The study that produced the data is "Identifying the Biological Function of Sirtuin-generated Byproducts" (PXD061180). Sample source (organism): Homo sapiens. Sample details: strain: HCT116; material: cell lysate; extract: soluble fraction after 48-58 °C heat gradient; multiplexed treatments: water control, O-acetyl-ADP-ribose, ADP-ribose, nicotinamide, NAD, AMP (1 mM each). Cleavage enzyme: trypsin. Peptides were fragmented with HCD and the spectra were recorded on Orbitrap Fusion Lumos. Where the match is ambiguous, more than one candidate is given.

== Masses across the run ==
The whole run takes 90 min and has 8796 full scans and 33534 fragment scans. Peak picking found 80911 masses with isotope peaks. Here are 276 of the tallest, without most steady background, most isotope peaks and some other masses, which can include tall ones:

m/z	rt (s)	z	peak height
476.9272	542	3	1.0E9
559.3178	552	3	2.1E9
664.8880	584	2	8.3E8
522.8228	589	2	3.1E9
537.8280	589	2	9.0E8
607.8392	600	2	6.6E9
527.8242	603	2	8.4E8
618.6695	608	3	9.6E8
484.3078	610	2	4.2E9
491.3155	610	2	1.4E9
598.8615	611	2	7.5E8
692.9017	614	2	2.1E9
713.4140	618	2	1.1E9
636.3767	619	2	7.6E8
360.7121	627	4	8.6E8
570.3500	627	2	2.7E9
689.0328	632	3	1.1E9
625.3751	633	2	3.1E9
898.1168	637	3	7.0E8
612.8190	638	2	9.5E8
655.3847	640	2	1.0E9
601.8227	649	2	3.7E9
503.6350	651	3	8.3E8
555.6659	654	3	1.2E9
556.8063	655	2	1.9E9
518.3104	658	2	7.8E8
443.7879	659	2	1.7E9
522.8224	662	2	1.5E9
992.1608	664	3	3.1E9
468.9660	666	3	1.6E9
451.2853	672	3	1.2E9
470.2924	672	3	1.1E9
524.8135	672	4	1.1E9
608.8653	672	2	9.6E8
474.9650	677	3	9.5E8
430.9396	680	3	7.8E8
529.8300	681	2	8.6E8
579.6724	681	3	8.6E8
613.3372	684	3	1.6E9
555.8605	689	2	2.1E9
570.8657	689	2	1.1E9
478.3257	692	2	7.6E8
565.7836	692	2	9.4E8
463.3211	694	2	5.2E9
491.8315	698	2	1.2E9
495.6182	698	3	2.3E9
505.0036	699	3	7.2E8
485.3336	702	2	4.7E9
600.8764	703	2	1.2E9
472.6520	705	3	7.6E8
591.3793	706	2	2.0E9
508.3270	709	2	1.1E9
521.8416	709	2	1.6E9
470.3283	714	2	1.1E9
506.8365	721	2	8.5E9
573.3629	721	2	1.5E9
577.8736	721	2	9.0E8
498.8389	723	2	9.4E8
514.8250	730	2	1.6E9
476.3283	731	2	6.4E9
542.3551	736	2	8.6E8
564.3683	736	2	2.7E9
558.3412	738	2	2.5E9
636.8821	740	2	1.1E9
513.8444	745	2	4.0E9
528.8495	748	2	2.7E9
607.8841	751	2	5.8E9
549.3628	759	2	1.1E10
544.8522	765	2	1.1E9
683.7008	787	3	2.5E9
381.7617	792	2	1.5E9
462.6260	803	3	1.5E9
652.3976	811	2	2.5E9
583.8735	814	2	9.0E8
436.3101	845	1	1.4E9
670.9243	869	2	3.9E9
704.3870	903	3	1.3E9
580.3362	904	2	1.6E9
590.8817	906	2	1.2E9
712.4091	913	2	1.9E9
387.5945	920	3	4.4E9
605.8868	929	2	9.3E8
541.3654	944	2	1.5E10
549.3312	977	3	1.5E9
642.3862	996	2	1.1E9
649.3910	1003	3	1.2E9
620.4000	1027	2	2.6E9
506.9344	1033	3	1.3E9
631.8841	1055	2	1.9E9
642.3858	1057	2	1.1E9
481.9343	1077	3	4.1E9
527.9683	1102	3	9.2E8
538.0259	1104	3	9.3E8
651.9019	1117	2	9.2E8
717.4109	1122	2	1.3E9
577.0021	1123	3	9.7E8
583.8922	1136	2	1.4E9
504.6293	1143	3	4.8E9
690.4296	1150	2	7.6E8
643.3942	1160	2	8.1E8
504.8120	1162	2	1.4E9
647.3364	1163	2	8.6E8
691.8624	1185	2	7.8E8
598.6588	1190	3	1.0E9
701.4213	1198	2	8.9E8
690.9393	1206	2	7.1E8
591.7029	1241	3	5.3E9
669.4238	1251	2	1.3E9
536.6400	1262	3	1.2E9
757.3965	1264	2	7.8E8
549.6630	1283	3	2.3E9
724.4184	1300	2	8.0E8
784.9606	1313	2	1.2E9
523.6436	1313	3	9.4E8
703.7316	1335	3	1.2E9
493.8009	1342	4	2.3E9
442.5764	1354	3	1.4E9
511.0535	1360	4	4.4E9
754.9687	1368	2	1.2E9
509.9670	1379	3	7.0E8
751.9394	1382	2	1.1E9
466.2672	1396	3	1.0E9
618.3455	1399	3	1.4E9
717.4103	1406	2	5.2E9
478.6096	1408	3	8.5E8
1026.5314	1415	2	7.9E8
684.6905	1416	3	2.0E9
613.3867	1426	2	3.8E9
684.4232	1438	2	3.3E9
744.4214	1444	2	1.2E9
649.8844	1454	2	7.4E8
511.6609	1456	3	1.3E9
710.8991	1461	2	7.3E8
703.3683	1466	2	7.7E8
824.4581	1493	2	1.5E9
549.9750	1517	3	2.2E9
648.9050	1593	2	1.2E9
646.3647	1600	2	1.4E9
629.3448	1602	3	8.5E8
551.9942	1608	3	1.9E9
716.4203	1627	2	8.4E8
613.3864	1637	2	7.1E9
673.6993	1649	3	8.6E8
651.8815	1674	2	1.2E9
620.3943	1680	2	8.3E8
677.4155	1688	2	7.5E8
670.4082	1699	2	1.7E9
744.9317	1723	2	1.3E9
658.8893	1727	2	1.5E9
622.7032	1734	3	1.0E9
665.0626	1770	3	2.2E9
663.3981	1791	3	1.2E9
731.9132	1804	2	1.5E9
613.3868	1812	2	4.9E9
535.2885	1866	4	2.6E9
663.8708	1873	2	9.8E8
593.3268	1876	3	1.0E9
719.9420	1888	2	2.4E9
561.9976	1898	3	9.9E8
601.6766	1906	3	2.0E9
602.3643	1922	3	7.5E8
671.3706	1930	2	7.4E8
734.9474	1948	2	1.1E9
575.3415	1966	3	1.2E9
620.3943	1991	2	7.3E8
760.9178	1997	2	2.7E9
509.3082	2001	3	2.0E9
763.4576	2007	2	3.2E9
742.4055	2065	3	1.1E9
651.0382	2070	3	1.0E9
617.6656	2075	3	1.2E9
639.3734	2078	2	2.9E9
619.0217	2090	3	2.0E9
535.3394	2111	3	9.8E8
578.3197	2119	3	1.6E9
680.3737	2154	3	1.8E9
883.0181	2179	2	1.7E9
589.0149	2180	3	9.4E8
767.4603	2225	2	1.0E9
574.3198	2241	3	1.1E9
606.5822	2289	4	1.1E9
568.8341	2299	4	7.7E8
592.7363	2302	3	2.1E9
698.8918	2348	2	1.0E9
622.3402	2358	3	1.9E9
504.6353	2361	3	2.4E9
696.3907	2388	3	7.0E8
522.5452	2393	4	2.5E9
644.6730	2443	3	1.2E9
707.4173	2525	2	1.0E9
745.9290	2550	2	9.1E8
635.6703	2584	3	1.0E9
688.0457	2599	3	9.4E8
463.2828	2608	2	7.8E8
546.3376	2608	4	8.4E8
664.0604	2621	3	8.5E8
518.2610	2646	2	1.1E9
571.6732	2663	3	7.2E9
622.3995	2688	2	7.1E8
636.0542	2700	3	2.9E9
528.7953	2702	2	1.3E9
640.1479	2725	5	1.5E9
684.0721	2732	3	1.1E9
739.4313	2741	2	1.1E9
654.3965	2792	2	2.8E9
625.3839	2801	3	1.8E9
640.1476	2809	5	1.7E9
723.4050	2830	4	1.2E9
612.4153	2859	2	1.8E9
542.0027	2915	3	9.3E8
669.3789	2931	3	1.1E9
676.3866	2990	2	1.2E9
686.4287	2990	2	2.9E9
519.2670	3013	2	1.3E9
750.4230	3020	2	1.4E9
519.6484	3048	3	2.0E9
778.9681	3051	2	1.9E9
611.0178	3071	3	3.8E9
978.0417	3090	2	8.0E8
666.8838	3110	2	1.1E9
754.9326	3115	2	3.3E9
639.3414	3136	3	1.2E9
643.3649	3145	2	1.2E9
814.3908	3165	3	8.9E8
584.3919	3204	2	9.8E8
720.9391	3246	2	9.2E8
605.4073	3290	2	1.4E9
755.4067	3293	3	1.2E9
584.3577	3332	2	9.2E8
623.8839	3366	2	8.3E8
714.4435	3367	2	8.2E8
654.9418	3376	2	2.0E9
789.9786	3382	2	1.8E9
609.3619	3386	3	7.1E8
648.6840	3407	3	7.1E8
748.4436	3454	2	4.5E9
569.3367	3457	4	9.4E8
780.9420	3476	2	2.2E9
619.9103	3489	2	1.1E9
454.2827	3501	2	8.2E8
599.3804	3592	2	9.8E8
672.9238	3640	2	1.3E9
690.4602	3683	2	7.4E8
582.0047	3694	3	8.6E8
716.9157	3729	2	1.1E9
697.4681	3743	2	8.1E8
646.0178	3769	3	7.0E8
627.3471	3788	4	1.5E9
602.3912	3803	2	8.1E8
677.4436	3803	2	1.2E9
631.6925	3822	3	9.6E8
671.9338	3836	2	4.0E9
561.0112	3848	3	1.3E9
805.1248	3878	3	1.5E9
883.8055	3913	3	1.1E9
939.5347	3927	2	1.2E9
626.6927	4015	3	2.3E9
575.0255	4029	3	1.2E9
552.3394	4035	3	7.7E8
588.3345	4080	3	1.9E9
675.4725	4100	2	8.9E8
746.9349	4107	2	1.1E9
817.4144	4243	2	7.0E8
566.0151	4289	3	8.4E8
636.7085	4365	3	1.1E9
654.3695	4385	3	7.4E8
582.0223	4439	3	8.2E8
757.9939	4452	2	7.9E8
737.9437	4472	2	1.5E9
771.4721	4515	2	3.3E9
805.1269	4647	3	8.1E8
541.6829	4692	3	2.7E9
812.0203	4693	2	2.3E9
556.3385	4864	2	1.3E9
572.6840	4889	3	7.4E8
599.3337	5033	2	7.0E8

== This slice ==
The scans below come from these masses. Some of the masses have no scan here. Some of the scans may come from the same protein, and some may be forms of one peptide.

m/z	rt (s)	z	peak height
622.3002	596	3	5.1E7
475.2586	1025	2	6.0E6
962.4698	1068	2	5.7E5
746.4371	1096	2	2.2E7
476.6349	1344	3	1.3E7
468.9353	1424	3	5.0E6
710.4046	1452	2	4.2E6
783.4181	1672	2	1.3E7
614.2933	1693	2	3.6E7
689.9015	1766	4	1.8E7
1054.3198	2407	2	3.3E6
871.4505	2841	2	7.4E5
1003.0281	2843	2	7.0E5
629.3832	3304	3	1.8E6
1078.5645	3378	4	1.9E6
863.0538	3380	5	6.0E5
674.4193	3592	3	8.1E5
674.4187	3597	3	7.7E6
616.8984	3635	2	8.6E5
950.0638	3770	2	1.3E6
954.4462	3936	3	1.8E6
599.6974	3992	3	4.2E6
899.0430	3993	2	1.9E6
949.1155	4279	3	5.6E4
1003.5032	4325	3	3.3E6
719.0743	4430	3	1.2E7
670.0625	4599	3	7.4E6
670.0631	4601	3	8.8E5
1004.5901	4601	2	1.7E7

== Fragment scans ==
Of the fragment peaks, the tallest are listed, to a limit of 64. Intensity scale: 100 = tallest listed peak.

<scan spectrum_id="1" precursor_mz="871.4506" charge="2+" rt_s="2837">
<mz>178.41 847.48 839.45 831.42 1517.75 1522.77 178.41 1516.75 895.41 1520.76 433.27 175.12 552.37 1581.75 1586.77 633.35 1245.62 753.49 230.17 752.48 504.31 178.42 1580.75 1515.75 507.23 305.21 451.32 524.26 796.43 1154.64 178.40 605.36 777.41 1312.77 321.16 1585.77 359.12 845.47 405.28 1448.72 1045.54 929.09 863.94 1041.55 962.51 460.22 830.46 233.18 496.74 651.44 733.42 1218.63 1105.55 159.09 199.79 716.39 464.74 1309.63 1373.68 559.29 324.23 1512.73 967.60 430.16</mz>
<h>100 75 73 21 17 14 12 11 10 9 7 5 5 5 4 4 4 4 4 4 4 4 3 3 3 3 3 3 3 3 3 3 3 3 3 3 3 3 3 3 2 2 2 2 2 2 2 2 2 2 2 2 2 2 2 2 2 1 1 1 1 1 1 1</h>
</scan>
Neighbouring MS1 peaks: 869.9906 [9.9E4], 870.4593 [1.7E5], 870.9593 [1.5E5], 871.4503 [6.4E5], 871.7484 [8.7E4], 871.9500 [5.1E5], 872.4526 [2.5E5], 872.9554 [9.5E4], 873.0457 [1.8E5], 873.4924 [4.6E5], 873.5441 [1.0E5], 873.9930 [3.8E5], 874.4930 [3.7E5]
Best match: [TMTpro]-QAEM[Oxidation]DPILWYR
Reliability: confident
Source protein: Zinc finger protein 609 (ZNF609, O15014)
Interpreted peaks:
  159.09 imm(W)
  175.12 y1
  305.21 whole tag
  321.16 y2-NH3
  324.23 int PIL
  405.28 a1
  433.27 b1
  504.31 b2
  507.23 y3-NH3
  524.26 y3
  605.36 a3
  633.35 b3
  716.39 b4-CH4SO
  830.46 y6-NH3
  831.42 b5-CH4SO
  839.45 precursor-CH4SO++
  847.48 y6
  895.41 b5
  962.51 y7
  1041.55 b7-CH4SO
  1045.54 y8-CH4SO
  1105.55 b7
  1154.64 b8-CH4SO
  1218.63 b8
  1245.62 y10-CH4SO
  1309.63 y10

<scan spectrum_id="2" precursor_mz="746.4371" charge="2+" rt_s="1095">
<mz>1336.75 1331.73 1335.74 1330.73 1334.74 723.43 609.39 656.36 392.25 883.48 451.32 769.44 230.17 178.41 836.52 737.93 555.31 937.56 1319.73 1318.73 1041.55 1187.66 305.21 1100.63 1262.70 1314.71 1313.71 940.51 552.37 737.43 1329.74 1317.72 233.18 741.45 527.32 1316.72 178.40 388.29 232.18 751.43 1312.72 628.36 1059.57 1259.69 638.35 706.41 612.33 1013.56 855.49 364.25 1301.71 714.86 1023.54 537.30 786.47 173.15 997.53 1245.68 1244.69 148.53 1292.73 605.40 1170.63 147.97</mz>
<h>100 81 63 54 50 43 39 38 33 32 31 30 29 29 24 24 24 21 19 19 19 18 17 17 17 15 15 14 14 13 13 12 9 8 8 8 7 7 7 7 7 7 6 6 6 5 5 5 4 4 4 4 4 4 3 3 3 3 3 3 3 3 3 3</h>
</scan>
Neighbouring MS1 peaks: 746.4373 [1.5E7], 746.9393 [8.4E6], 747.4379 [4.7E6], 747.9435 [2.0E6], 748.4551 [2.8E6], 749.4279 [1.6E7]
Best match: [TMTpro]-SYTLNGTK[TMTpro]
Reliability: confident
Source protein: Glutaryl-CoA dehydrogenase, mitochondrial (GCDH, Q92947)
Interpreted peaks:
  305.21 whole tag
  364.25 a1
  392.25 b1
  451.32 y1
  527.32 a2
  537.30 b2-H2O
  552.37 y2
  555.31 b2
  609.39 y3
  628.36 a3
  638.35 b3-H2O
  656.36 b3
  706.41 y4-NH3
  723.43 y4
  737.43 precursor-H2O++
  737.93 precursor-NH3++
  741.45 a4
  751.43 b4-H2O
  769.44 b4
  836.52 y5
  855.49 a5
  883.48 b5
  937.56 y6
  940.51 b6
  1013.56 a7
  1023.54 b7-H2O
  1041.55 b7
  1100.63 y7

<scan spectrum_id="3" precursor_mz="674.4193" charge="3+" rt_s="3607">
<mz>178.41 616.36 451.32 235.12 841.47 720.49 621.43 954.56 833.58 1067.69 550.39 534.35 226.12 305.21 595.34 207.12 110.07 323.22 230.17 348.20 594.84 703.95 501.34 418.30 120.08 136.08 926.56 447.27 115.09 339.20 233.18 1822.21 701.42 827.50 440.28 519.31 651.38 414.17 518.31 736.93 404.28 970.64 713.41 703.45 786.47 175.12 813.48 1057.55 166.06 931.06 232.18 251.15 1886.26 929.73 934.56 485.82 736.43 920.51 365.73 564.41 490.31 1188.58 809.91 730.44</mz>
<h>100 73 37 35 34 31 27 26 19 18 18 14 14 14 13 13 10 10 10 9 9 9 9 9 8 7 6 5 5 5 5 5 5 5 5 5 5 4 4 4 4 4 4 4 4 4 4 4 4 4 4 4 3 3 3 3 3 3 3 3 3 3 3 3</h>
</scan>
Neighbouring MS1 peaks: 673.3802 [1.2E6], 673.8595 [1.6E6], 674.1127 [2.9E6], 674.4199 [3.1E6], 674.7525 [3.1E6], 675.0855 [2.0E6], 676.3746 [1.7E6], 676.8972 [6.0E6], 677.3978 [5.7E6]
Best match: [TMTpro]-PVDPQIPHLVAVK[TMTpro]
Reliability: confident
Source protein: TRAF2 and NCK-interacting protein kinase (TNIK, Q9UKE5)
Interpreted peaks:
  110.07 imm(H)
  207.12 int PH-CO
  226.12 int PQ
  235.12 int PH
  251.15 int HL
  305.21 whole tag
  339.20 int PQI
  348.20 int IPH
  447.27 int PHLV
  451.32 y1
  485.82 y6++
  501.34 b2
  518.31 int PHLVA
  534.35 y7++
  550.39 y2
  594.84 b8++
  595.34 b8++ M+1
  616.36 b3
  621.43 y3
  651.38 b9++
  703.45 y10++
  713.41 b4
  720.49 y4
  736.43 b11++
  736.93 b11++ M+1
  813.48 a5
  833.58 y5
  841.47 b5
  926.56 a6
  954.56 b6
  970.64 y6
  1067.69 y7

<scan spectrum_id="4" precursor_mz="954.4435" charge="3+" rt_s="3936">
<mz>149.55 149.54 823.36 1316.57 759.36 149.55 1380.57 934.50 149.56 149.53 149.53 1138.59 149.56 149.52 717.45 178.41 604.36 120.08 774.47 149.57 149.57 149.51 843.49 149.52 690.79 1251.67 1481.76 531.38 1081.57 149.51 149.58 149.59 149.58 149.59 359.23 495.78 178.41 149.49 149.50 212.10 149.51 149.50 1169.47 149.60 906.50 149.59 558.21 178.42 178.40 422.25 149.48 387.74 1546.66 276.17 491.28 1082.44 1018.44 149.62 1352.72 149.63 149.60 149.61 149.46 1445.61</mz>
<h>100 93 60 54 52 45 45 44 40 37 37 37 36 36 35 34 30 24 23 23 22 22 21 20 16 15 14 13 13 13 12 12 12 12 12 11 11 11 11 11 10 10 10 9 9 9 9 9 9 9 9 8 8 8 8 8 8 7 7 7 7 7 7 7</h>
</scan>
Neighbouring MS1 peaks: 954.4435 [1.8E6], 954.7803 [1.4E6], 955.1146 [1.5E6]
Best match: [TMTpro]-GELLGC[Carbamidomethyl]FGLTEPNSGSDPSSM[Oxidation]ETR
Reliability: confident
Source protein: Glutaryl-CoA dehydrogenase, mitochondrial (GCDH, Q92947)
Interpreted peaks:
  120.08 imm(F)
  276.17 y2
  491.28 b2
  558.21 int PNSGSD
  604.36 b3
  690.79 y13++
  717.45 b4
  759.36 y7-CH4SO
  774.47 b5
  823.36 y7
  906.50 a6
  934.50 b6
  1018.44 y10-CH4SO
  1081.57 b7
  1082.44 y10
  1138.59 b8
  1169.47 y11
  1251.67 b9
  1316.57 y13-CH4SO
  1352.72 b10
  1380.57 y13
  1445.61 y14-CH4SO
  1481.76 b11
  1546.66 y15-CH4SO

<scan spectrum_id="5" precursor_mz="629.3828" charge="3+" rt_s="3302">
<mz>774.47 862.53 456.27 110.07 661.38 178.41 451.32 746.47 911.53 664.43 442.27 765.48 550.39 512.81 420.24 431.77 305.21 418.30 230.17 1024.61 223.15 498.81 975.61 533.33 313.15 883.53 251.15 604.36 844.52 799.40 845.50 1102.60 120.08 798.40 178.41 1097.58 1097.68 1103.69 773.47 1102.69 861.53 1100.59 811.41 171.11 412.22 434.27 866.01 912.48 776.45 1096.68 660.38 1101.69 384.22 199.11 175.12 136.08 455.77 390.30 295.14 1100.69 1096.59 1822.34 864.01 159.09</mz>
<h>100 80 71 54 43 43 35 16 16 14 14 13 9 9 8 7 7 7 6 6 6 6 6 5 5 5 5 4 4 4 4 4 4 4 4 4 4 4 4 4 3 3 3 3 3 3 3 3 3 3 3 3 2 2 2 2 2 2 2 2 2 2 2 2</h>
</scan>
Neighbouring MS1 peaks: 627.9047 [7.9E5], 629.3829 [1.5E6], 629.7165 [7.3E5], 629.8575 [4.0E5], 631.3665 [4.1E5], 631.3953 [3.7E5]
Best match: [TMTpro]-DIAGIHLPTNVK[TMTpro]
Reliability: confident
Source protein: Protein arginine N-methyltransferase 9 (PRMT9, Q6P2P2)
Interpreted peaks:
  110.07 imm(H)
  171.11 int GI
  199.11 int PT
  223.15 int IH-CO
  251.15 int IH
  295.14 int PTN-H2O
  305.21 whole tag
  313.15 int PTN
  412.22 int PTNV
  420.24 b1
  431.77 y5++
  451.32 y1
  456.27 b6++
  512.81 b7++
  533.33 b2
  550.39 y2
  604.36 b3
  661.38 b4
  664.43 y3
  746.47 a5
  765.48 y4
  774.47 b5
  844.52 y5-H2O
  845.50 y5-NH3
  862.53 y5
  883.53 a6
  911.53 b6
  975.61 y6
  1024.61 b7

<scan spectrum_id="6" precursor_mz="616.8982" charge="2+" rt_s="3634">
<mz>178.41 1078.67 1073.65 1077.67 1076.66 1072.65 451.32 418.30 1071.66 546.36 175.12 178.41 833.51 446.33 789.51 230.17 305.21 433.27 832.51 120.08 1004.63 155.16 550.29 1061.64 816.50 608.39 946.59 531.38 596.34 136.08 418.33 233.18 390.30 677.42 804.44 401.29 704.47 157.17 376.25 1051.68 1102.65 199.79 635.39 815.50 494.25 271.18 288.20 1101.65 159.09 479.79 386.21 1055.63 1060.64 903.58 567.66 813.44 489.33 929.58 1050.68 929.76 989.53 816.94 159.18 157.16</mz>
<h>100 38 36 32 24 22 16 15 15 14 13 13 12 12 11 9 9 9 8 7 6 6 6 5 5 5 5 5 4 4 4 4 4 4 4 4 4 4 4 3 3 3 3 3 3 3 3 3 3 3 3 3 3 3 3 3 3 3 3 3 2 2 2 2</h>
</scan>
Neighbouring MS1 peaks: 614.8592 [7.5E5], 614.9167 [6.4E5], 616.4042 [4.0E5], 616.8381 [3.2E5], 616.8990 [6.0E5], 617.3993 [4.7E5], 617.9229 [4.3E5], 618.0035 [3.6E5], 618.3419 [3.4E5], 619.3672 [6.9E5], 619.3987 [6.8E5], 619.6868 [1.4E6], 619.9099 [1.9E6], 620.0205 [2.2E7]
Best match: not identified

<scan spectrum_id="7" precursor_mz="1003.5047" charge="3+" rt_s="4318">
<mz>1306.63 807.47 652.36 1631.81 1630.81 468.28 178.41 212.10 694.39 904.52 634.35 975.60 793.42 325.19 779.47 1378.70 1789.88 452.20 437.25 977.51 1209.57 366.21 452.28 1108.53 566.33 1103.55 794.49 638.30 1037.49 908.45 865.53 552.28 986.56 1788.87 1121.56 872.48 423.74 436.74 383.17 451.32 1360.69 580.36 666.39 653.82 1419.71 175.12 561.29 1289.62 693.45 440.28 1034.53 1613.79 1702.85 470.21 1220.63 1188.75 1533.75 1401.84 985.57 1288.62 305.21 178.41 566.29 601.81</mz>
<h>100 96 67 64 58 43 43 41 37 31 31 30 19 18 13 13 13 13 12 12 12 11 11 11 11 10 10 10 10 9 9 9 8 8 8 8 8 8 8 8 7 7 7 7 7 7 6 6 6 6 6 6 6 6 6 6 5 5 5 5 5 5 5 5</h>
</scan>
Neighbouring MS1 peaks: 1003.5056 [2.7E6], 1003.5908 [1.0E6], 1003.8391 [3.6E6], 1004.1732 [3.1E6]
Best match: [TMTpro]-YPSPPMGSVSAPNLPTAEDNLEYVR
Reliability: confident
Source protein: Crk-like protein (CRKL, P46109)
Interpreted peaks:
  175.12 y1
  212.10 int PN
  305.21 whole tag
  325.19 int PNL
  383.17 int PPMG
  437.25 y3
  440.28 a1
  468.28 b1
  470.21 int PPMGS
  566.29 y4
  634.35 b3-H2O
  652.36 b3
  653.82 y11++
  793.42 y6
  908.45 y7
  977.51 b6
  1034.53 b7
  1037.49 y8
  1103.55 b8-H2O
  1108.53 y9
  1121.56 b8
  1209.57 y10
  1220.63 b9
  1288.62 y11-H2O
  1289.62 y11-H2O M+1
  1306.63 y11
  1360.69 b11-H2O
  1378.70 b11
  1419.71 y12
  1533.75 y13
  1613.79 y14-NH3
  1630.81 y14
  1631.81 y14 M+1
  1788.87 y16
  1789.88 y16 M+1

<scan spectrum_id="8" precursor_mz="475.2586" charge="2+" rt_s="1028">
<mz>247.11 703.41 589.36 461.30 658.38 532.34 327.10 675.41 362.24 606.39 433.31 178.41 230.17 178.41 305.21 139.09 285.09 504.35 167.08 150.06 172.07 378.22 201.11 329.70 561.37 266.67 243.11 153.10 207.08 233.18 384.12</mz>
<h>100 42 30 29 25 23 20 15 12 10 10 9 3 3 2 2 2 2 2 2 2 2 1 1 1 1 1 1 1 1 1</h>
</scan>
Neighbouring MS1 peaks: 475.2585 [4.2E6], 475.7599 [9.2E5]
Best match: [TMTpro]-GVAGNPM
Reliability: confident
Source protein: Protein PRRC1 (PRRC1, Q96M27)
Interpreted peaks:
  150.06 y1
  172.07 int GN
  243.11 int AGN
  247.11 y2
  305.21 whole tag
  362.24 b1
  433.31 a2
  461.30 b2
  504.35 a3
  532.34 b3
  561.37 a4
  589.36 b4
  675.41 a5
  703.41 b5

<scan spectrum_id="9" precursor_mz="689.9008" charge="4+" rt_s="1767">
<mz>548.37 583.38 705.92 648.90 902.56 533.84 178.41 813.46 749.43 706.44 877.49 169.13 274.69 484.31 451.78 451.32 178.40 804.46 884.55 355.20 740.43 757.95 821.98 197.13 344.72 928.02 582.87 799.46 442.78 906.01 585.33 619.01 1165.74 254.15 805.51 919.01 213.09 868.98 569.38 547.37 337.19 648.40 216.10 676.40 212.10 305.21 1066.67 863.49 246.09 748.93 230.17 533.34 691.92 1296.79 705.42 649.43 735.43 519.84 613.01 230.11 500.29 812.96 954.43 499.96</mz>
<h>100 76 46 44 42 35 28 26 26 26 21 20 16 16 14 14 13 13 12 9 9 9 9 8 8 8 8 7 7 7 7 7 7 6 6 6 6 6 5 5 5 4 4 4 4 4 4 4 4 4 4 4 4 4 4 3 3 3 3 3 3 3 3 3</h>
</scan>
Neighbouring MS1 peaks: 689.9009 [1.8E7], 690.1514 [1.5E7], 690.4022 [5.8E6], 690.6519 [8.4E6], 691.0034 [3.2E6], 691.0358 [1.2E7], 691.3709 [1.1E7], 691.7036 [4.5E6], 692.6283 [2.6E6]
Best match: [TMTpro]-K[TMTpro]TEVVMNSQQTPVGTPK[TMTpro]
Reliability: confident
Source protein: Paralemmin-1 (PALM, O75781)
Interpreted peaks:
  169.13 int PV-CO
  197.13 int PV
  212.10 int QT-H2O
  216.10 int SQ
  230.11 int QT
  246.09 int MN
  254.15 int PVG
  274.69 y2++
  305.21 whole tag
  344.72 y4-H2O++
  355.20 int TPVG
  442.78 y6-H2O++
  451.32 y1
  451.78 y6++
  484.31 b3++
  533.84 b4++
  548.37 y2
  583.38 b5++
  648.90 b6++
  649.43 y3
  705.92 b7++
  706.44 y4
  740.43 b8-H2O++
  749.43 b8++
  804.46 b9-H2O++
  805.51 y5
  813.46 b9++
  868.98 b10-NH3++
  877.49 b10++
  884.55 y6-H2O
  902.56 y6
  919.01 b11-H2O++
  928.02 b11++
  1066.67 b4
  1165.74 b5
  1296.79 b6

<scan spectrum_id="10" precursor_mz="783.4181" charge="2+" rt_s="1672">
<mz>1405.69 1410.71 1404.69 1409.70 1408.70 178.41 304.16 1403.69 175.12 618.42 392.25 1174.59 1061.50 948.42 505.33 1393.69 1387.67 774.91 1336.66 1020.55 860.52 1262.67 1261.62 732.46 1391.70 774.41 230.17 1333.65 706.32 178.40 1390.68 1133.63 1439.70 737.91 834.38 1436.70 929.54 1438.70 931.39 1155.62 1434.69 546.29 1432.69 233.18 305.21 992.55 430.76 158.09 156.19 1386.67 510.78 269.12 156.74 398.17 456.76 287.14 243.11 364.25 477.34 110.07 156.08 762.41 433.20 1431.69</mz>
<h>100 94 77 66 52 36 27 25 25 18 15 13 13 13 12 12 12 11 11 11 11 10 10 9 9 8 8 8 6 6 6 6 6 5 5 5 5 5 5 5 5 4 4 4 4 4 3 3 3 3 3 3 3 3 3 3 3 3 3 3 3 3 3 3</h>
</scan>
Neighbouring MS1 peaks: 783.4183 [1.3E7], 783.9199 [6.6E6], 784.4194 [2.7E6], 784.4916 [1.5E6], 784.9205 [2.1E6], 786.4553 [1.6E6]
Best match: [TMTpro]-SLLNQC[Carbamidomethyl]IEER
Reliability: confident
Source protein: Target of EGR1 protein 1 (TOE1, Q96GM8)
Interpreted peaks:
  158.09 y1-NH3
  175.12 y1
  287.14 y2-NH3
  304.16 y2
  305.21 whole tag
  364.25 a1
  392.25 b1
  433.20 y3
  477.34 a2
  505.33 b2
  546.29 y4
  618.42 b3
  706.32 y5
  732.46 b4
  774.41 precursor-H2O++
  774.91 precursor-NH3++
  834.38 y6
  860.52 b5
  931.39 y7-NH3
  948.42 y7
  992.55 a6
  1020.55 b6
  1061.50 y8
  1133.63 b7
  1174.59 y9
  1262.67 b8

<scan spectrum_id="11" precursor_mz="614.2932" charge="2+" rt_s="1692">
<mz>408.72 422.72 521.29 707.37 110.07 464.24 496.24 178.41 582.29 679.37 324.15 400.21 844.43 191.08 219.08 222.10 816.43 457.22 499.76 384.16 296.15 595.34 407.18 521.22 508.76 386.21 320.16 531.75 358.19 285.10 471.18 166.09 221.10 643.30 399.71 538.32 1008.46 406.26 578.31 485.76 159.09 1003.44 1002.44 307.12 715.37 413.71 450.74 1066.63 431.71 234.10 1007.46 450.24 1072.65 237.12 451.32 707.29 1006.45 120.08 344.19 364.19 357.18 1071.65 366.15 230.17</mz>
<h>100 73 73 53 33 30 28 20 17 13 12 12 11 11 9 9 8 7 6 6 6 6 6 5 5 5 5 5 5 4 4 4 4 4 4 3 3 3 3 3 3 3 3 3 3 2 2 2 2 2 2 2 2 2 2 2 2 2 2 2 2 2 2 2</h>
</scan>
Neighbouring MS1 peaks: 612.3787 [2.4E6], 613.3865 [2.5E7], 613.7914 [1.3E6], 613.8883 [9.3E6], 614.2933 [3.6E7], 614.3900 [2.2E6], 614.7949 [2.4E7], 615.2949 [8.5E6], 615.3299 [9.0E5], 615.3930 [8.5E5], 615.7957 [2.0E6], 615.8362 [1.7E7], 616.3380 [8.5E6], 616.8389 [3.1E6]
Best match: [TMTpro]-TDWHM[Oxidation]AF
Reliability: confident
Source protein: Protein PRRC1 (PRRC1, Q96M27)
Interpreted peaks:
  110.07 imm(H)
  120.08 imm(F)
  159.09 imm(W)
  166.09 y1
  191.08 int M[Oxidation]A-CO
  219.08 int M[Oxidation]A
  237.12 y2
  285.10 int HM[Oxidation]
  296.15 int WH-CO
  320.16 y3-CH4SO
  324.15 int WH
  366.15 y3-H2O
  384.16 y3
  406.26 b1
  413.71 b4-H2O++
  422.72 b4++
  457.22 y4-CH4SO
  471.18 int WHM[Oxidation]
  496.24 b5++
  521.22 y4
  521.29 b2
  531.75 b6++
  582.29 precursor-CH4SO++
  643.30 y5-CH4SO
  679.37 a3
  707.29 y5
  707.37 b3
  816.43 a4
  844.43 b4

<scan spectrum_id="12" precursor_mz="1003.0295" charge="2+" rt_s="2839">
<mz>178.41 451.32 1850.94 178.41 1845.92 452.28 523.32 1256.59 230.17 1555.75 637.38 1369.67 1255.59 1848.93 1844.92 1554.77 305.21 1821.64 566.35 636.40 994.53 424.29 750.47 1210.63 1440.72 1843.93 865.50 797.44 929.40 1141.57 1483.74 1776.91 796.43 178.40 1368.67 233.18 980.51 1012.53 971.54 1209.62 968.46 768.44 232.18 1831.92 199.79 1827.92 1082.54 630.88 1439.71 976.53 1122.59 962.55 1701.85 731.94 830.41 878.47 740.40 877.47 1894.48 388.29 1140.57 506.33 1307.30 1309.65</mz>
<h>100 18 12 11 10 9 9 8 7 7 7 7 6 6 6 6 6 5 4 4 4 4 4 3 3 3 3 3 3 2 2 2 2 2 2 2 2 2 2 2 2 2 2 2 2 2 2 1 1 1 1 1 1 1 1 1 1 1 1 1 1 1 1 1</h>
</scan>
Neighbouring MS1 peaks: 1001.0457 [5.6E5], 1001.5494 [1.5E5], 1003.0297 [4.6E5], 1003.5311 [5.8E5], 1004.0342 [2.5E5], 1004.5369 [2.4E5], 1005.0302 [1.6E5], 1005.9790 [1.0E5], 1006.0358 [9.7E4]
Best match: [TMTpro]-FALC[Carbamidomethyl]SQEDIADK[TMTpro]
Reliability: confident
Source protein: Phenylalanine--tRNA ligase beta subunit (FARSB, Q9NSD9)
Interpreted peaks:
  305.21 whole tag
  424.29 a1
  451.32 y1
  452.28 b1
  523.32 b2
  566.35 y2
  636.40 b3
  637.38 y3
  750.47 y4
  768.44 a4
  796.43 b4
  865.50 y5
  976.53 y6-H2O
  994.53 y6
  1122.59 y7
  1140.57 b7
  1209.62 y8
  1255.59 b8
  1256.59 b8 M+1
  1368.67 b9
  1369.67 y9
  1439.71 b10

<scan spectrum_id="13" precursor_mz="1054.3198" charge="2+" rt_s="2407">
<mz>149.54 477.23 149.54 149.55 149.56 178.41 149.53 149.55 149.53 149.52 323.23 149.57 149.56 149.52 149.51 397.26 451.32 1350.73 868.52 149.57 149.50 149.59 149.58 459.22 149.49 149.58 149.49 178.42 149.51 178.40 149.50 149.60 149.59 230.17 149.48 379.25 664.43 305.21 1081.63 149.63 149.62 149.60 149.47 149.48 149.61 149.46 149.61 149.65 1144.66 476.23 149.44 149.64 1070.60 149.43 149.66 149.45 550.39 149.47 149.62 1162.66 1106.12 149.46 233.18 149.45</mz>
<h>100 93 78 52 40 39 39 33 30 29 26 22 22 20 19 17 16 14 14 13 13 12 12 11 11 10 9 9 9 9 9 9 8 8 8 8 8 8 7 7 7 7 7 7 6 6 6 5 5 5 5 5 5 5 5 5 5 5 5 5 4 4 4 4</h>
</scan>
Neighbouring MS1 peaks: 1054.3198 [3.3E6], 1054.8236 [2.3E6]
Best match: unidentified

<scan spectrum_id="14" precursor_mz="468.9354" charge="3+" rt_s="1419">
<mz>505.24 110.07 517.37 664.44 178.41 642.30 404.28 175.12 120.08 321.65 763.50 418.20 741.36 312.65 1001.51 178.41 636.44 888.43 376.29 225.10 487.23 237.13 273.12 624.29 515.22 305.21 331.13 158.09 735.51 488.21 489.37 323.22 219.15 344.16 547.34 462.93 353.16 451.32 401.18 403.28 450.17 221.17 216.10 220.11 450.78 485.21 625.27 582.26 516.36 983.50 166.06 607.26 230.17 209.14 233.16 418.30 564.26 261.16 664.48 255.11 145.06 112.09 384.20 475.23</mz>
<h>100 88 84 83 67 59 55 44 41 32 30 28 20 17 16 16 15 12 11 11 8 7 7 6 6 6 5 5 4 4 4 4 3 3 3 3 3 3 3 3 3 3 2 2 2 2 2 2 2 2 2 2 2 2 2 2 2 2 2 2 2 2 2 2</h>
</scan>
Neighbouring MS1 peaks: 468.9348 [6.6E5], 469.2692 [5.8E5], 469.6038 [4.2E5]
Best match: [TMTpro]-VLFVHSGADR
Reliability: confident
Source protein: Chondroitin sulfate proteoglycan 4 (CSPG4, Q6UVK1)
Interpreted peaks:
  110.07 imm(H)
  112.09 imm(R-NH3)
  120.08 imm(F)
  145.06 int SG
  158.09 y1-NH3
  175.12 y1
  209.14 int VH-CO
  216.10 int SGA
  225.10 int HS
  233.16 int LF-CO
  237.13 int VH
  261.16 int LF
  273.12 y2-NH3
  305.21 whole tag
  312.65 y6-H2O++
  321.65 y6++
  331.13 int SGAD
  344.16 y3-NH3
  353.16 int HSGA
  376.29 a1
  384.20 int FVH
  401.18 y4-NH3
  404.28 b1
  418.20 y4
  450.78 b5++
  462.93 precursor-H2O+++
  487.23 y5-H2O
  488.21 y5-NH3
  489.37 a2
  505.24 y5
  517.37 b2
  624.29 y6-H2O
  625.27 y6-NH3
  636.44 a3
  642.30 y6
  664.44 b3
  735.51 a4
  741.36 y7
  763.50 b4
  888.43 y8
  983.50 y9-H2O
  1001.51 y9

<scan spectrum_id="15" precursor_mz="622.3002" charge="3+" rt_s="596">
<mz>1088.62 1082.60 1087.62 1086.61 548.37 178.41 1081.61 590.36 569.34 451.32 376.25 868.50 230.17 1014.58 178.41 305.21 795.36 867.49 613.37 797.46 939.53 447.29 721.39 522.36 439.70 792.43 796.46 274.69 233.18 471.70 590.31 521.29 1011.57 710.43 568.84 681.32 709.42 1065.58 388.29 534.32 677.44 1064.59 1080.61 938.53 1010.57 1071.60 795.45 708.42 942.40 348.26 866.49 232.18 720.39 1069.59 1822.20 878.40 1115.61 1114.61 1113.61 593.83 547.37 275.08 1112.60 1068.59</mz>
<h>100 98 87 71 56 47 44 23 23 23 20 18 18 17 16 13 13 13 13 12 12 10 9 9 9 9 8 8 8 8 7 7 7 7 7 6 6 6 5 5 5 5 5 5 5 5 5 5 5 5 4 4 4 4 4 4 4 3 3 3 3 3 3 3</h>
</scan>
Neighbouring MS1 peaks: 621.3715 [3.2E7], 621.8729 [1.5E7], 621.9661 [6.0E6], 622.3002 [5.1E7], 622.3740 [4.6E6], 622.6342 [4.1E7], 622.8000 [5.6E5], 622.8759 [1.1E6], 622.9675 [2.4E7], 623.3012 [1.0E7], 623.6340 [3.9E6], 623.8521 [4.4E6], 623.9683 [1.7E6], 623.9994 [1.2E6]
Best match: [TMTpro]-SEC[Carbamidomethyl]NM[Oxidation]C[Carbamidomethyl]NTPK[TMTpro]
Reliability: probable
Source protein: Zinc finger Ran-binding domain-containing protein 2 (ZRANB2, O95218)
Interpreted peaks:
  274.69 y2++
  305.21 whole tag
  451.32 y1
  521.29 b2
  548.37 y2
  681.32 b3
  795.36 b4
  878.40 b5-CH4SO
  942.40 b5

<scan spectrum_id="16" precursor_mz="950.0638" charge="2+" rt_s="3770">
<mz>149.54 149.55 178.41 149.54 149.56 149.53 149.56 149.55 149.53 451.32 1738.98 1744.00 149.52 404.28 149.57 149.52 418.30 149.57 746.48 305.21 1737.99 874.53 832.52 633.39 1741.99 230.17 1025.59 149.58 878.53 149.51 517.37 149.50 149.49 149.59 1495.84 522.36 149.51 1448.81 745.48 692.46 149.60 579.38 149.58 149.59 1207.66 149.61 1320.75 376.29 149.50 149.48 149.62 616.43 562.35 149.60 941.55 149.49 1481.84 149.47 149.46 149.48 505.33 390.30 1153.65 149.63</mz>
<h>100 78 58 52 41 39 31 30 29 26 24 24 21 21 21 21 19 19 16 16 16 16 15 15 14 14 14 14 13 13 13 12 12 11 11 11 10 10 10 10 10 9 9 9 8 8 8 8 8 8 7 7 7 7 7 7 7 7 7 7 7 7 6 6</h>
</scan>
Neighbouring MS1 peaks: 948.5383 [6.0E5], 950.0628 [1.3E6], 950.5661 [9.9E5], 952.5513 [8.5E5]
Best match: [TMTpro]-VTGALQFGELQK[TMTpro]
Reliability: confident
Source protein: Chondroitin sulfate proteoglycan 4 (CSPG4, Q6UVK1)
Interpreted peaks:
  305.21 whole tag
  376.29 a1
  404.28 b1
  451.32 y1
  505.33 b2
  562.35 b3
  579.38 y2
  633.39 b4
  692.46 y3
  746.48 b5
  874.53 b6
  878.53 y5
  941.55 precursor-NH3++
  1025.59 y6
  1153.65 y7
  1207.66 b9
  1320.75 b10
  1448.81 b11
  1495.84 y11

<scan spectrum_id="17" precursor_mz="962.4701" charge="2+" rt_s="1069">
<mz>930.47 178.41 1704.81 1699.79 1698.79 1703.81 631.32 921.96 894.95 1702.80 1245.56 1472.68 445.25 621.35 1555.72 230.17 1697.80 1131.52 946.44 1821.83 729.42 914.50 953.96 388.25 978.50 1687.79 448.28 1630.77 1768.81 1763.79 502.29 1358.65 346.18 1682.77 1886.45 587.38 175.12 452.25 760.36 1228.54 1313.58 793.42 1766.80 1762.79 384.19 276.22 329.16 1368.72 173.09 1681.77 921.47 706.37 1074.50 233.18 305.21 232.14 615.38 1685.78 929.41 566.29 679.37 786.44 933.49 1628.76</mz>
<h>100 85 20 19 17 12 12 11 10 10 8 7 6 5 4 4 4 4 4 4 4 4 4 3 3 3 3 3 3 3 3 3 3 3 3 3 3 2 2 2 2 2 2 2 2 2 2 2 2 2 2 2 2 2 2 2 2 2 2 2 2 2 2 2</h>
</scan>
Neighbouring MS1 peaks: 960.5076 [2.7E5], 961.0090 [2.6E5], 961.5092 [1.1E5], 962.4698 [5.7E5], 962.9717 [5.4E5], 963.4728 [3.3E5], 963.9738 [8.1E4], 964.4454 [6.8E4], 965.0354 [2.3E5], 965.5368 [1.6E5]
Best match: [TMTpro]-M[Oxidation]NINGQWEGEVNGR
Reliability: confident
Source protein: Crk-like protein (CRKL, P46109)
Interpreted peaks:
  175.12 y1
  232.14 y2
  305.21 whole tag
  329.16 y3-NH3
  346.18 y3
  445.25 y4
  452.25 b1
  502.29 b2-CH4SO
  566.29 b2
  615.38 b3-CH4SO
  631.32 y6
  679.37 b3
  729.42 b4-CH4SO
  760.36 y7
  786.44 b5-CH4SO
  793.42 b4
  914.50 b6-CH4SO
  929.41 y8-NH3
  930.47 precursor-CH4SO++
  946.44 y8
  953.96 precursor-NH3++
  978.50 b6
  1074.50 y9
  1131.52 y10
  1228.54 y11-NH3
  1245.56 y11
  1358.65 y12
  1472.68 y13

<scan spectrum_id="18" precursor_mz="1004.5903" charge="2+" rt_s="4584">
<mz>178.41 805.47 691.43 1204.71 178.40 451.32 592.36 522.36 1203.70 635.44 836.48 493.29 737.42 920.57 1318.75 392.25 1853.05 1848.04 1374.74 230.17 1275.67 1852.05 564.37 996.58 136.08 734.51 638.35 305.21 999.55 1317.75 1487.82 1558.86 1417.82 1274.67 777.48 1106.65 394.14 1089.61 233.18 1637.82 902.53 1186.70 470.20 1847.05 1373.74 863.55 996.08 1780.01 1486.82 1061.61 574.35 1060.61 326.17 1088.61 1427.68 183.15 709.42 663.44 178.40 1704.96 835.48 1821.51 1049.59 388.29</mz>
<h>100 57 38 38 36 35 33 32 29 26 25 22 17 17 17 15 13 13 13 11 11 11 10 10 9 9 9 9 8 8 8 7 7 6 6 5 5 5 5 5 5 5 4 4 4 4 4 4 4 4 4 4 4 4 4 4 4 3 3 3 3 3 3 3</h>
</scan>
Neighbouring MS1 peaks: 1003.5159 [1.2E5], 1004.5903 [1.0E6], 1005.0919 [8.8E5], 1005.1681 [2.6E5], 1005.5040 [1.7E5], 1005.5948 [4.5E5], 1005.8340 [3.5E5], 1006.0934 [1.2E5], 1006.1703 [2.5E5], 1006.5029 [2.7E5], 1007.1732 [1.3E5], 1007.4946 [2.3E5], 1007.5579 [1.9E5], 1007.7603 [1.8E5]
Best match: [TMTpro]-STVVNPWGEVLAK[TMTpro]
Reliability: confident
Source protein: Omega-amidase NIT2 (NIT2, Q9NQR4)
Interpreted peaks:
  305.21 whole tag
  392.25 b1
  451.32 y1
  470.20 int PWGE
  493.29 b2
  522.36 y2
  564.37 a3
  574.35 b3-H2O
  592.36 b3
  635.44 y3
  663.44 a4
  691.43 b4
  734.51 y4
  777.48 a5
  805.47 b5
  863.55 y5
  902.53 b6
  920.57 y6
  996.08 precursor-NH3++
  996.58 precursor-NH3++ M+1
  1060.61 a7
  1061.61 a7 M+1
  1088.61 b7
  1089.61 b7 M+1
  1106.65 y7
  1203.70 y8
  1204.71 y8 M+1
  1274.67 b9
  1317.75 y9
  1373.74 b10
  1486.82 b11

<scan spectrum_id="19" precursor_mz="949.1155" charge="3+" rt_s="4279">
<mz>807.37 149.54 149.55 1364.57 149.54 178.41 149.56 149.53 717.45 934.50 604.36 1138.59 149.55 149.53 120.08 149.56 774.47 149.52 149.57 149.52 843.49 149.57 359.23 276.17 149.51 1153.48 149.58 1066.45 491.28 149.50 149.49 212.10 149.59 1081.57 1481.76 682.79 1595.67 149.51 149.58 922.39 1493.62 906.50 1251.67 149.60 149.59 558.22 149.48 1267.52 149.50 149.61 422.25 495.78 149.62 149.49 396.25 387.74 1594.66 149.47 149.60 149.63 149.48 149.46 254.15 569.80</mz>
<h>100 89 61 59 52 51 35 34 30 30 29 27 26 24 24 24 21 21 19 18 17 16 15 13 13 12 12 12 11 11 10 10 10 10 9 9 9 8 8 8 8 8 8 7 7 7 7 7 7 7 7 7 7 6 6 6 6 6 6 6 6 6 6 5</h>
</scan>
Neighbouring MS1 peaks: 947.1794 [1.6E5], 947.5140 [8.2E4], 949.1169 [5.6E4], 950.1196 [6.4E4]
Against scan 4, this peptide measures about 15.98 Da lighter. Shared peaks include scan 4's b4, b5, b6, b7, b8, b9, b11 and y2. Moved by the same mass, divided by the ion's charge: that scan's y7 to 807.37, y10 to 1066.45, y11 to 1153.48, y13 to 1364.57, y13++ to 682.79.
Best match: [TMTpro]-GELLGC[Carbamidomethyl]FGLTEPNSGSDPSSMETR
Reliability: confident
Source protein: Glutaryl-CoA dehydrogenase, mitochondrial (GCDH, Q92947)
Interpreted peaks:
  120.08 imm(F)
  276.17 y2
  491.28 b2
  558.22 int PNSGSD
  604.36 b3
  682.79 y13++
  717.45 b4
  774.47 b5
  807.37 y7
  906.50 a6
  922.39 y8
  934.50 b6
  1066.45 y10
  1081.57 b7
  1138.59 b8
  1153.48 y11
  1251.67 b9
  1267.52 y12
  1364.57 y13
  1481.76 b11
  1493.62 y14
  1594.66 y15
  1595.67 y15 M+1

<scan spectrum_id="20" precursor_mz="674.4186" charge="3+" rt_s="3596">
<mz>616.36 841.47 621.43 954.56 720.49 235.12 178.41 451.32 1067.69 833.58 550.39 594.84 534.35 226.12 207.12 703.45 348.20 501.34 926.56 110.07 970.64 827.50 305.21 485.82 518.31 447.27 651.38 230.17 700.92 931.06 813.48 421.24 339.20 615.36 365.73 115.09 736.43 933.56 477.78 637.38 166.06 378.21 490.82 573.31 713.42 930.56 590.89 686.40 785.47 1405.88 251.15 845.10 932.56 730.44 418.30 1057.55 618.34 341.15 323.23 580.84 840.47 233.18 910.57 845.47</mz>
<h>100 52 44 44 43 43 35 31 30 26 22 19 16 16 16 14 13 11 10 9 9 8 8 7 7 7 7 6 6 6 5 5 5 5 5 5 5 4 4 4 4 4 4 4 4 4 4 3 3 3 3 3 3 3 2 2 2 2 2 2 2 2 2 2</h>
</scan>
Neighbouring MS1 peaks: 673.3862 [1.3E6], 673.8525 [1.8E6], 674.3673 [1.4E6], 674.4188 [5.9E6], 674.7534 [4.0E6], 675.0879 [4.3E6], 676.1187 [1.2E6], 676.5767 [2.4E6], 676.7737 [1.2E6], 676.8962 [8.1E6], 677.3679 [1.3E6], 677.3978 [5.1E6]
Same precursor as scan 3 and at about the same time. Shared peaks include that scan's y3, y4, y5, y6, y6++, y7, y7++ and y10++.
Best match: [TMTpro]-PVDPQIPHLVAVK[TMTpro]
Reliability: confident
Source protein: TRAF2 and NCK-interacting protein kinase (TNIK, Q9UKE5)
Interpreted peaks:
  110.07 imm(H)
  207.12 int PH-CO
  226.12 int PQ
  235.12 int PH
  251.15 int HL
  305.21 whole tag
  339.20 int PQI
  341.15 int DPQ
  348.20 int IPH
  447.27 int PHLV
  451.32 y1
  485.82 y6++
  501.34 b2
  518.31 int PHLVA
  534.35 y7++
  550.39 y2
  573.31 int PQIPH
  590.89 y8++
  594.84 b8++
  616.36 b3
  621.43 y3
  651.38 b9++
  686.40 int PQIPHL
  700.92 b10++
  703.45 y10++
  713.42 b4
  720.49 y4
  736.43 b11++
  813.48 a5
  833.58 y5
  841.47 b5
  926.56 a6
  954.56 b6
  970.64 y6
  1067.69 y7
  1405.88 y10

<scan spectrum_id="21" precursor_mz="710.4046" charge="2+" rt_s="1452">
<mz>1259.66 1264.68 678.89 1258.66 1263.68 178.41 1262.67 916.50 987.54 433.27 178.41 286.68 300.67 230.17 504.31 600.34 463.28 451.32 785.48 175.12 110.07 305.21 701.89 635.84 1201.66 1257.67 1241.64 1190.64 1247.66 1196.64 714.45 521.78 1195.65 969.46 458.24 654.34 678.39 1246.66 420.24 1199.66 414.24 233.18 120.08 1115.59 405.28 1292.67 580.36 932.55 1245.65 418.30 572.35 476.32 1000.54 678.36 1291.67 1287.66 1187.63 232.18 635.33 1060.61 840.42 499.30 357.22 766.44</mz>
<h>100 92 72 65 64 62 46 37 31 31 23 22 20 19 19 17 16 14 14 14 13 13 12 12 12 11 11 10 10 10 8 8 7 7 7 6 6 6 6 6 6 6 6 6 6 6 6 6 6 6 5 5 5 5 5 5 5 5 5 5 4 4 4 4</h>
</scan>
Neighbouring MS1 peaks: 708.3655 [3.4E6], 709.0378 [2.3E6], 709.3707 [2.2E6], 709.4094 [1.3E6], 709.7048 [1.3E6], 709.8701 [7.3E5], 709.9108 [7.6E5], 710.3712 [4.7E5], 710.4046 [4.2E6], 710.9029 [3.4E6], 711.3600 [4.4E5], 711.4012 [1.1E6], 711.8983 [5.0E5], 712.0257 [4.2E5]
Best match: [TMTpro]-QAPLAFQAGGR
Reliability: confident
Source protein: Chondroitin sulfate proteoglycan 4 (CSPG4, Q6UVK1)
Interpreted peaks:
  120.08 imm(F)
  175.12 y1
  305.21 whole tag
  405.28 a1
  433.27 b1
  476.32 a2
  504.31 b2
  635.33 y6
  701.89 precursor-NH3++
  714.45 b4
  785.48 b5
  916.50 y9
  932.55 b6
  987.54 y10
  1060.61 b7

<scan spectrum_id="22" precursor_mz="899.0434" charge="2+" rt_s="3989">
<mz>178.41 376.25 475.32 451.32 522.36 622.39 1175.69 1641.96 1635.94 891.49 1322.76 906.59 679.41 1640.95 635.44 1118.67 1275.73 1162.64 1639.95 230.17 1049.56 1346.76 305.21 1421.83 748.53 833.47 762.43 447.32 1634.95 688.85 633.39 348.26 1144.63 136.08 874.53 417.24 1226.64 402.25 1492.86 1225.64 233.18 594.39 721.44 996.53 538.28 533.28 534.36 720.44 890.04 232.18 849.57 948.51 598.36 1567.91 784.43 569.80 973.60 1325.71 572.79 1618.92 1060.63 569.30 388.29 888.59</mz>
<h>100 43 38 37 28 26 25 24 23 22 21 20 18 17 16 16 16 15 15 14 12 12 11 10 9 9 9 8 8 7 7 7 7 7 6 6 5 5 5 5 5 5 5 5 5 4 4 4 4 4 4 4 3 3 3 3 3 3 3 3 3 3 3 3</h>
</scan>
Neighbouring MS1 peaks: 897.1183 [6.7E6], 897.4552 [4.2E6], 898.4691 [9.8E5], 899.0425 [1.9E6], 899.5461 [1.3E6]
Best match: [TMTpro]-AVFGPDGTLLAK[TMTpro]
Reliability: confident
Source protein: Omega-amidase NIT2 (NIT2, Q9NQR4)
Interpreted peaks:
  305.21 whole tag
  348.26 a1
  376.25 b1
  447.32 a2
  451.32 y1
  475.32 b2
  522.36 y2
  594.39 a3
  622.39 b3
  635.44 y3
  679.41 b4
  748.53 y4
  849.57 y5
  888.59 y6-H2O
  890.04 precursor-H2O++
  891.49 b6
  906.59 y6
  948.51 b7
  1049.56 b8
  1118.67 y8
  1144.63 b9-H2O
  1162.64 b9
  1175.69 y9
  1275.73 b10
  1322.76 y10
  1346.76 b11
  1421.83 y11

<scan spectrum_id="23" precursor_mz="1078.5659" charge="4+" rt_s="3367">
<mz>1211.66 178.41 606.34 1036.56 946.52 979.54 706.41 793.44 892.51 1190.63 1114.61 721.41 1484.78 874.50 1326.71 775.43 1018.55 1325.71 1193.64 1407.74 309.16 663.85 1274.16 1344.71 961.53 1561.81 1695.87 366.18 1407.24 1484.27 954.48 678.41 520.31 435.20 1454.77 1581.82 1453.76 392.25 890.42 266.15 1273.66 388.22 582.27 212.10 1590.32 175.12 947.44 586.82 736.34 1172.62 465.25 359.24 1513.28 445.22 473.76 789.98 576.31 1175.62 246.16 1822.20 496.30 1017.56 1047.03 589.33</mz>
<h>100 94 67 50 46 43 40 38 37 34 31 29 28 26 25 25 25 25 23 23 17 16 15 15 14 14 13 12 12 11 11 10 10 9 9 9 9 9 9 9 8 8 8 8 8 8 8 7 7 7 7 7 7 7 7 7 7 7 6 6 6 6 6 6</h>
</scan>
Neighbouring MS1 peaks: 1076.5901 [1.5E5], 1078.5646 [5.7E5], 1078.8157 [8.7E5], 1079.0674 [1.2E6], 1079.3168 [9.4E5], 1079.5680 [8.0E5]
Best match: [TMTpro]-SQSVSVSGPGPGPGPGLC[Carbamidomethyl]PGPNVLLNQQNPPAPQPQHLAR
Reliability: confident
Source protein: Cleavage stimulation factor subunit 2 tau variant (CSTF2T, Q9H0L4)
Interpreted peaks:
  175.12 y1
  212.10 int PN
  246.16 y2
  266.15 int PPA
  309.16 int NPP
  359.24 y3
  366.18 int PGPN
  392.25 b1
  465.25 int PGPNV
  473.76 y8++
  496.30 y4
  520.31 b2
  582.27 int PGPGLC[Carbamidomethyl]
  589.33 b3-H2O
  606.34 y11++
  678.41 a4
  706.41 b4
  721.41 y6
  775.43 b5-H2O
  793.44 b5
  874.50 b6-H2O
  892.51 b6
  946.52 y8
  961.53 y17++
  979.54 b7
  1017.56 y9
  1018.55 b8-H2O
  1036.56 b8
  1114.61 y10
  1172.62 b10-H2O
  1190.63 b10
  1193.64 y22++
  1211.66 y11
  1273.66 y23++
  1274.16 y23++ M+1
  1325.71 y12
  1326.71 b12-H2O
  1344.71 b12
  1407.24 y26++
  1407.74 y26++ M+1
  1453.76 y13
  1454.77 y13 M+1
  1484.27 y28++
  1484.78 y28++ M+1
  1581.82 y14
  1695.87 y15

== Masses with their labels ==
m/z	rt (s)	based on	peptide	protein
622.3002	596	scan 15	[TMTpro]-SEC[Carbamidomethyl]NM[Oxidation]C[Carbamidomethyl]NTPK[TMTpro]	ZRANB2
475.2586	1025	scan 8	[TMTpro]-GVAGNPM	PRRC1
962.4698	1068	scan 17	[TMTpro]-M[Oxidation]NINGQWEGEVNGR	CRKL
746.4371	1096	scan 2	[TMTpro]-SYTLNGTK[TMTpro]	GCDH
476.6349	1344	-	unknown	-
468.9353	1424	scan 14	[TMTpro]-VLFVHSGADR	CSPG4
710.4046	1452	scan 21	[TMTpro]-QAPLAFQAGGR	CSPG4
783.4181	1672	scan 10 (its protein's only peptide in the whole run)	[TMTpro]-SLLNQC[Carbamidomethyl]IEER	TOE1 (rests on one peptide)
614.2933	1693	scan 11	[TMTpro]-TDWHM[Oxidation]AF	PRRC1
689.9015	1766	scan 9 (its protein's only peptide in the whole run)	[TMTpro]-K[TMTpro]TEVVMNSQQTPVGTPK[TMTpro]	PALM (rests on one peptide)
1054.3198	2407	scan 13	unknown	-
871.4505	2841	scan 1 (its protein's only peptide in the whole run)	[TMTpro]-QAEM[Oxidation]DPILWYR	ZNF609 (rests on one peptide)
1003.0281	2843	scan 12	[TMTpro]-FALC[Carbamidomethyl]SQEDIADK[TMTpro]	FARSB
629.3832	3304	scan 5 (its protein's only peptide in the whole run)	[TMTpro]-DIAGIHLPTNVK[TMTpro]	PRMT9 (rests on one peptide)
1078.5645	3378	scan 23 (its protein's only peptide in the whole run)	[TMTpro]-SQSVSVSGPGPGPGPGLC[Carbamidomethyl]PGPNVLLNQQNPPAPQPQHLAR	CSTF2T (rests on one peptide)
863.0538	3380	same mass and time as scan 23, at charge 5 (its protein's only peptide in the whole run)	[TMTpro]-SQSVSVSGPGPGPGPGLC[Carbamidomethyl]PGPNVLLNQQNPPAPQPQHLAR	CSTF2T (rests on one peptide)
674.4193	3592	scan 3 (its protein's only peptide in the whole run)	[TMTpro]-PVDPQIPHLVAVK[TMTpro]	TNIK (rests on one peptide)
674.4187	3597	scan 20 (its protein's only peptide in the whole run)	[TMTpro]-PVDPQIPHLVAVK[TMTpro]	TNIK (rests on one peptide)
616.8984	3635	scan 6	unknown	-
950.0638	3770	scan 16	[TMTpro]-VTGALQFGELQK[TMTpro]	CSPG4
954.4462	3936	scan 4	[TMTpro]-GELLGC[Carbamidomethyl]FGLTEPNSGSDPSSM[Oxidation]ETR	GCDH
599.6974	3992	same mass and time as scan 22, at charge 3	[TMTpro]-AVFGPDGTLLAK[TMTpro]	NIT2
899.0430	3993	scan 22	[TMTpro]-AVFGPDGTLLAK[TMTpro]	NIT2
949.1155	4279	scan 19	[TMTpro]-GELLGC[Carbamidomethyl]FGLTEPNSGSDPSSMETR	GCDH
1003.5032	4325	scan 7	[TMTpro]-YPSPPMGSVSAPNLPTAEDNLEYVR	CRKL
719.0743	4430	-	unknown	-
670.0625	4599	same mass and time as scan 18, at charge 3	[TMTpro]-STVVNPWGEVLAK[TMTpro]	NIT2
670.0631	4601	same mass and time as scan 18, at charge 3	[TMTpro]-STVVNPWGEVLAK[TMTpro]	NIT2
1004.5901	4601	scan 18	[TMTpro]-STVVNPWGEVLAK[TMTpro]	NIT2

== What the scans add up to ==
- Scans 2, 4 and 19: 2 peptides of Glutaryl-CoA dehydrogenase, mitochondrial (GCDH, Q92947). These scans cover residues 171-194 and 203-210 of its 438 residues.
- Scans 7 and 17: 2 peptides of Crk-like protein (CRKL, P46109). These scans cover residues 105-129 and 269-282 of its 303 residues.
- Scans 8 and 11: 2 peptides of Protein PRRC1 (PRRC1, Q96M27). These scans cover residues 219-225 and 410-416 of its 445 residues.
- Scans 14, 16 and 21: 3 peptides of Chondroitin sulfate proteoglycan 4 (CSPG4, Q6UVK1). These scans cover residues 236-246, 703-714 and 1091-1100 of its 2322 residues.
- Scans 18 and 22: 2 peptides of Omega-amidase NIT2 (NIT2, Q9NQR4). These scans cover residues 98-109 and 222-234 of its 276 residues.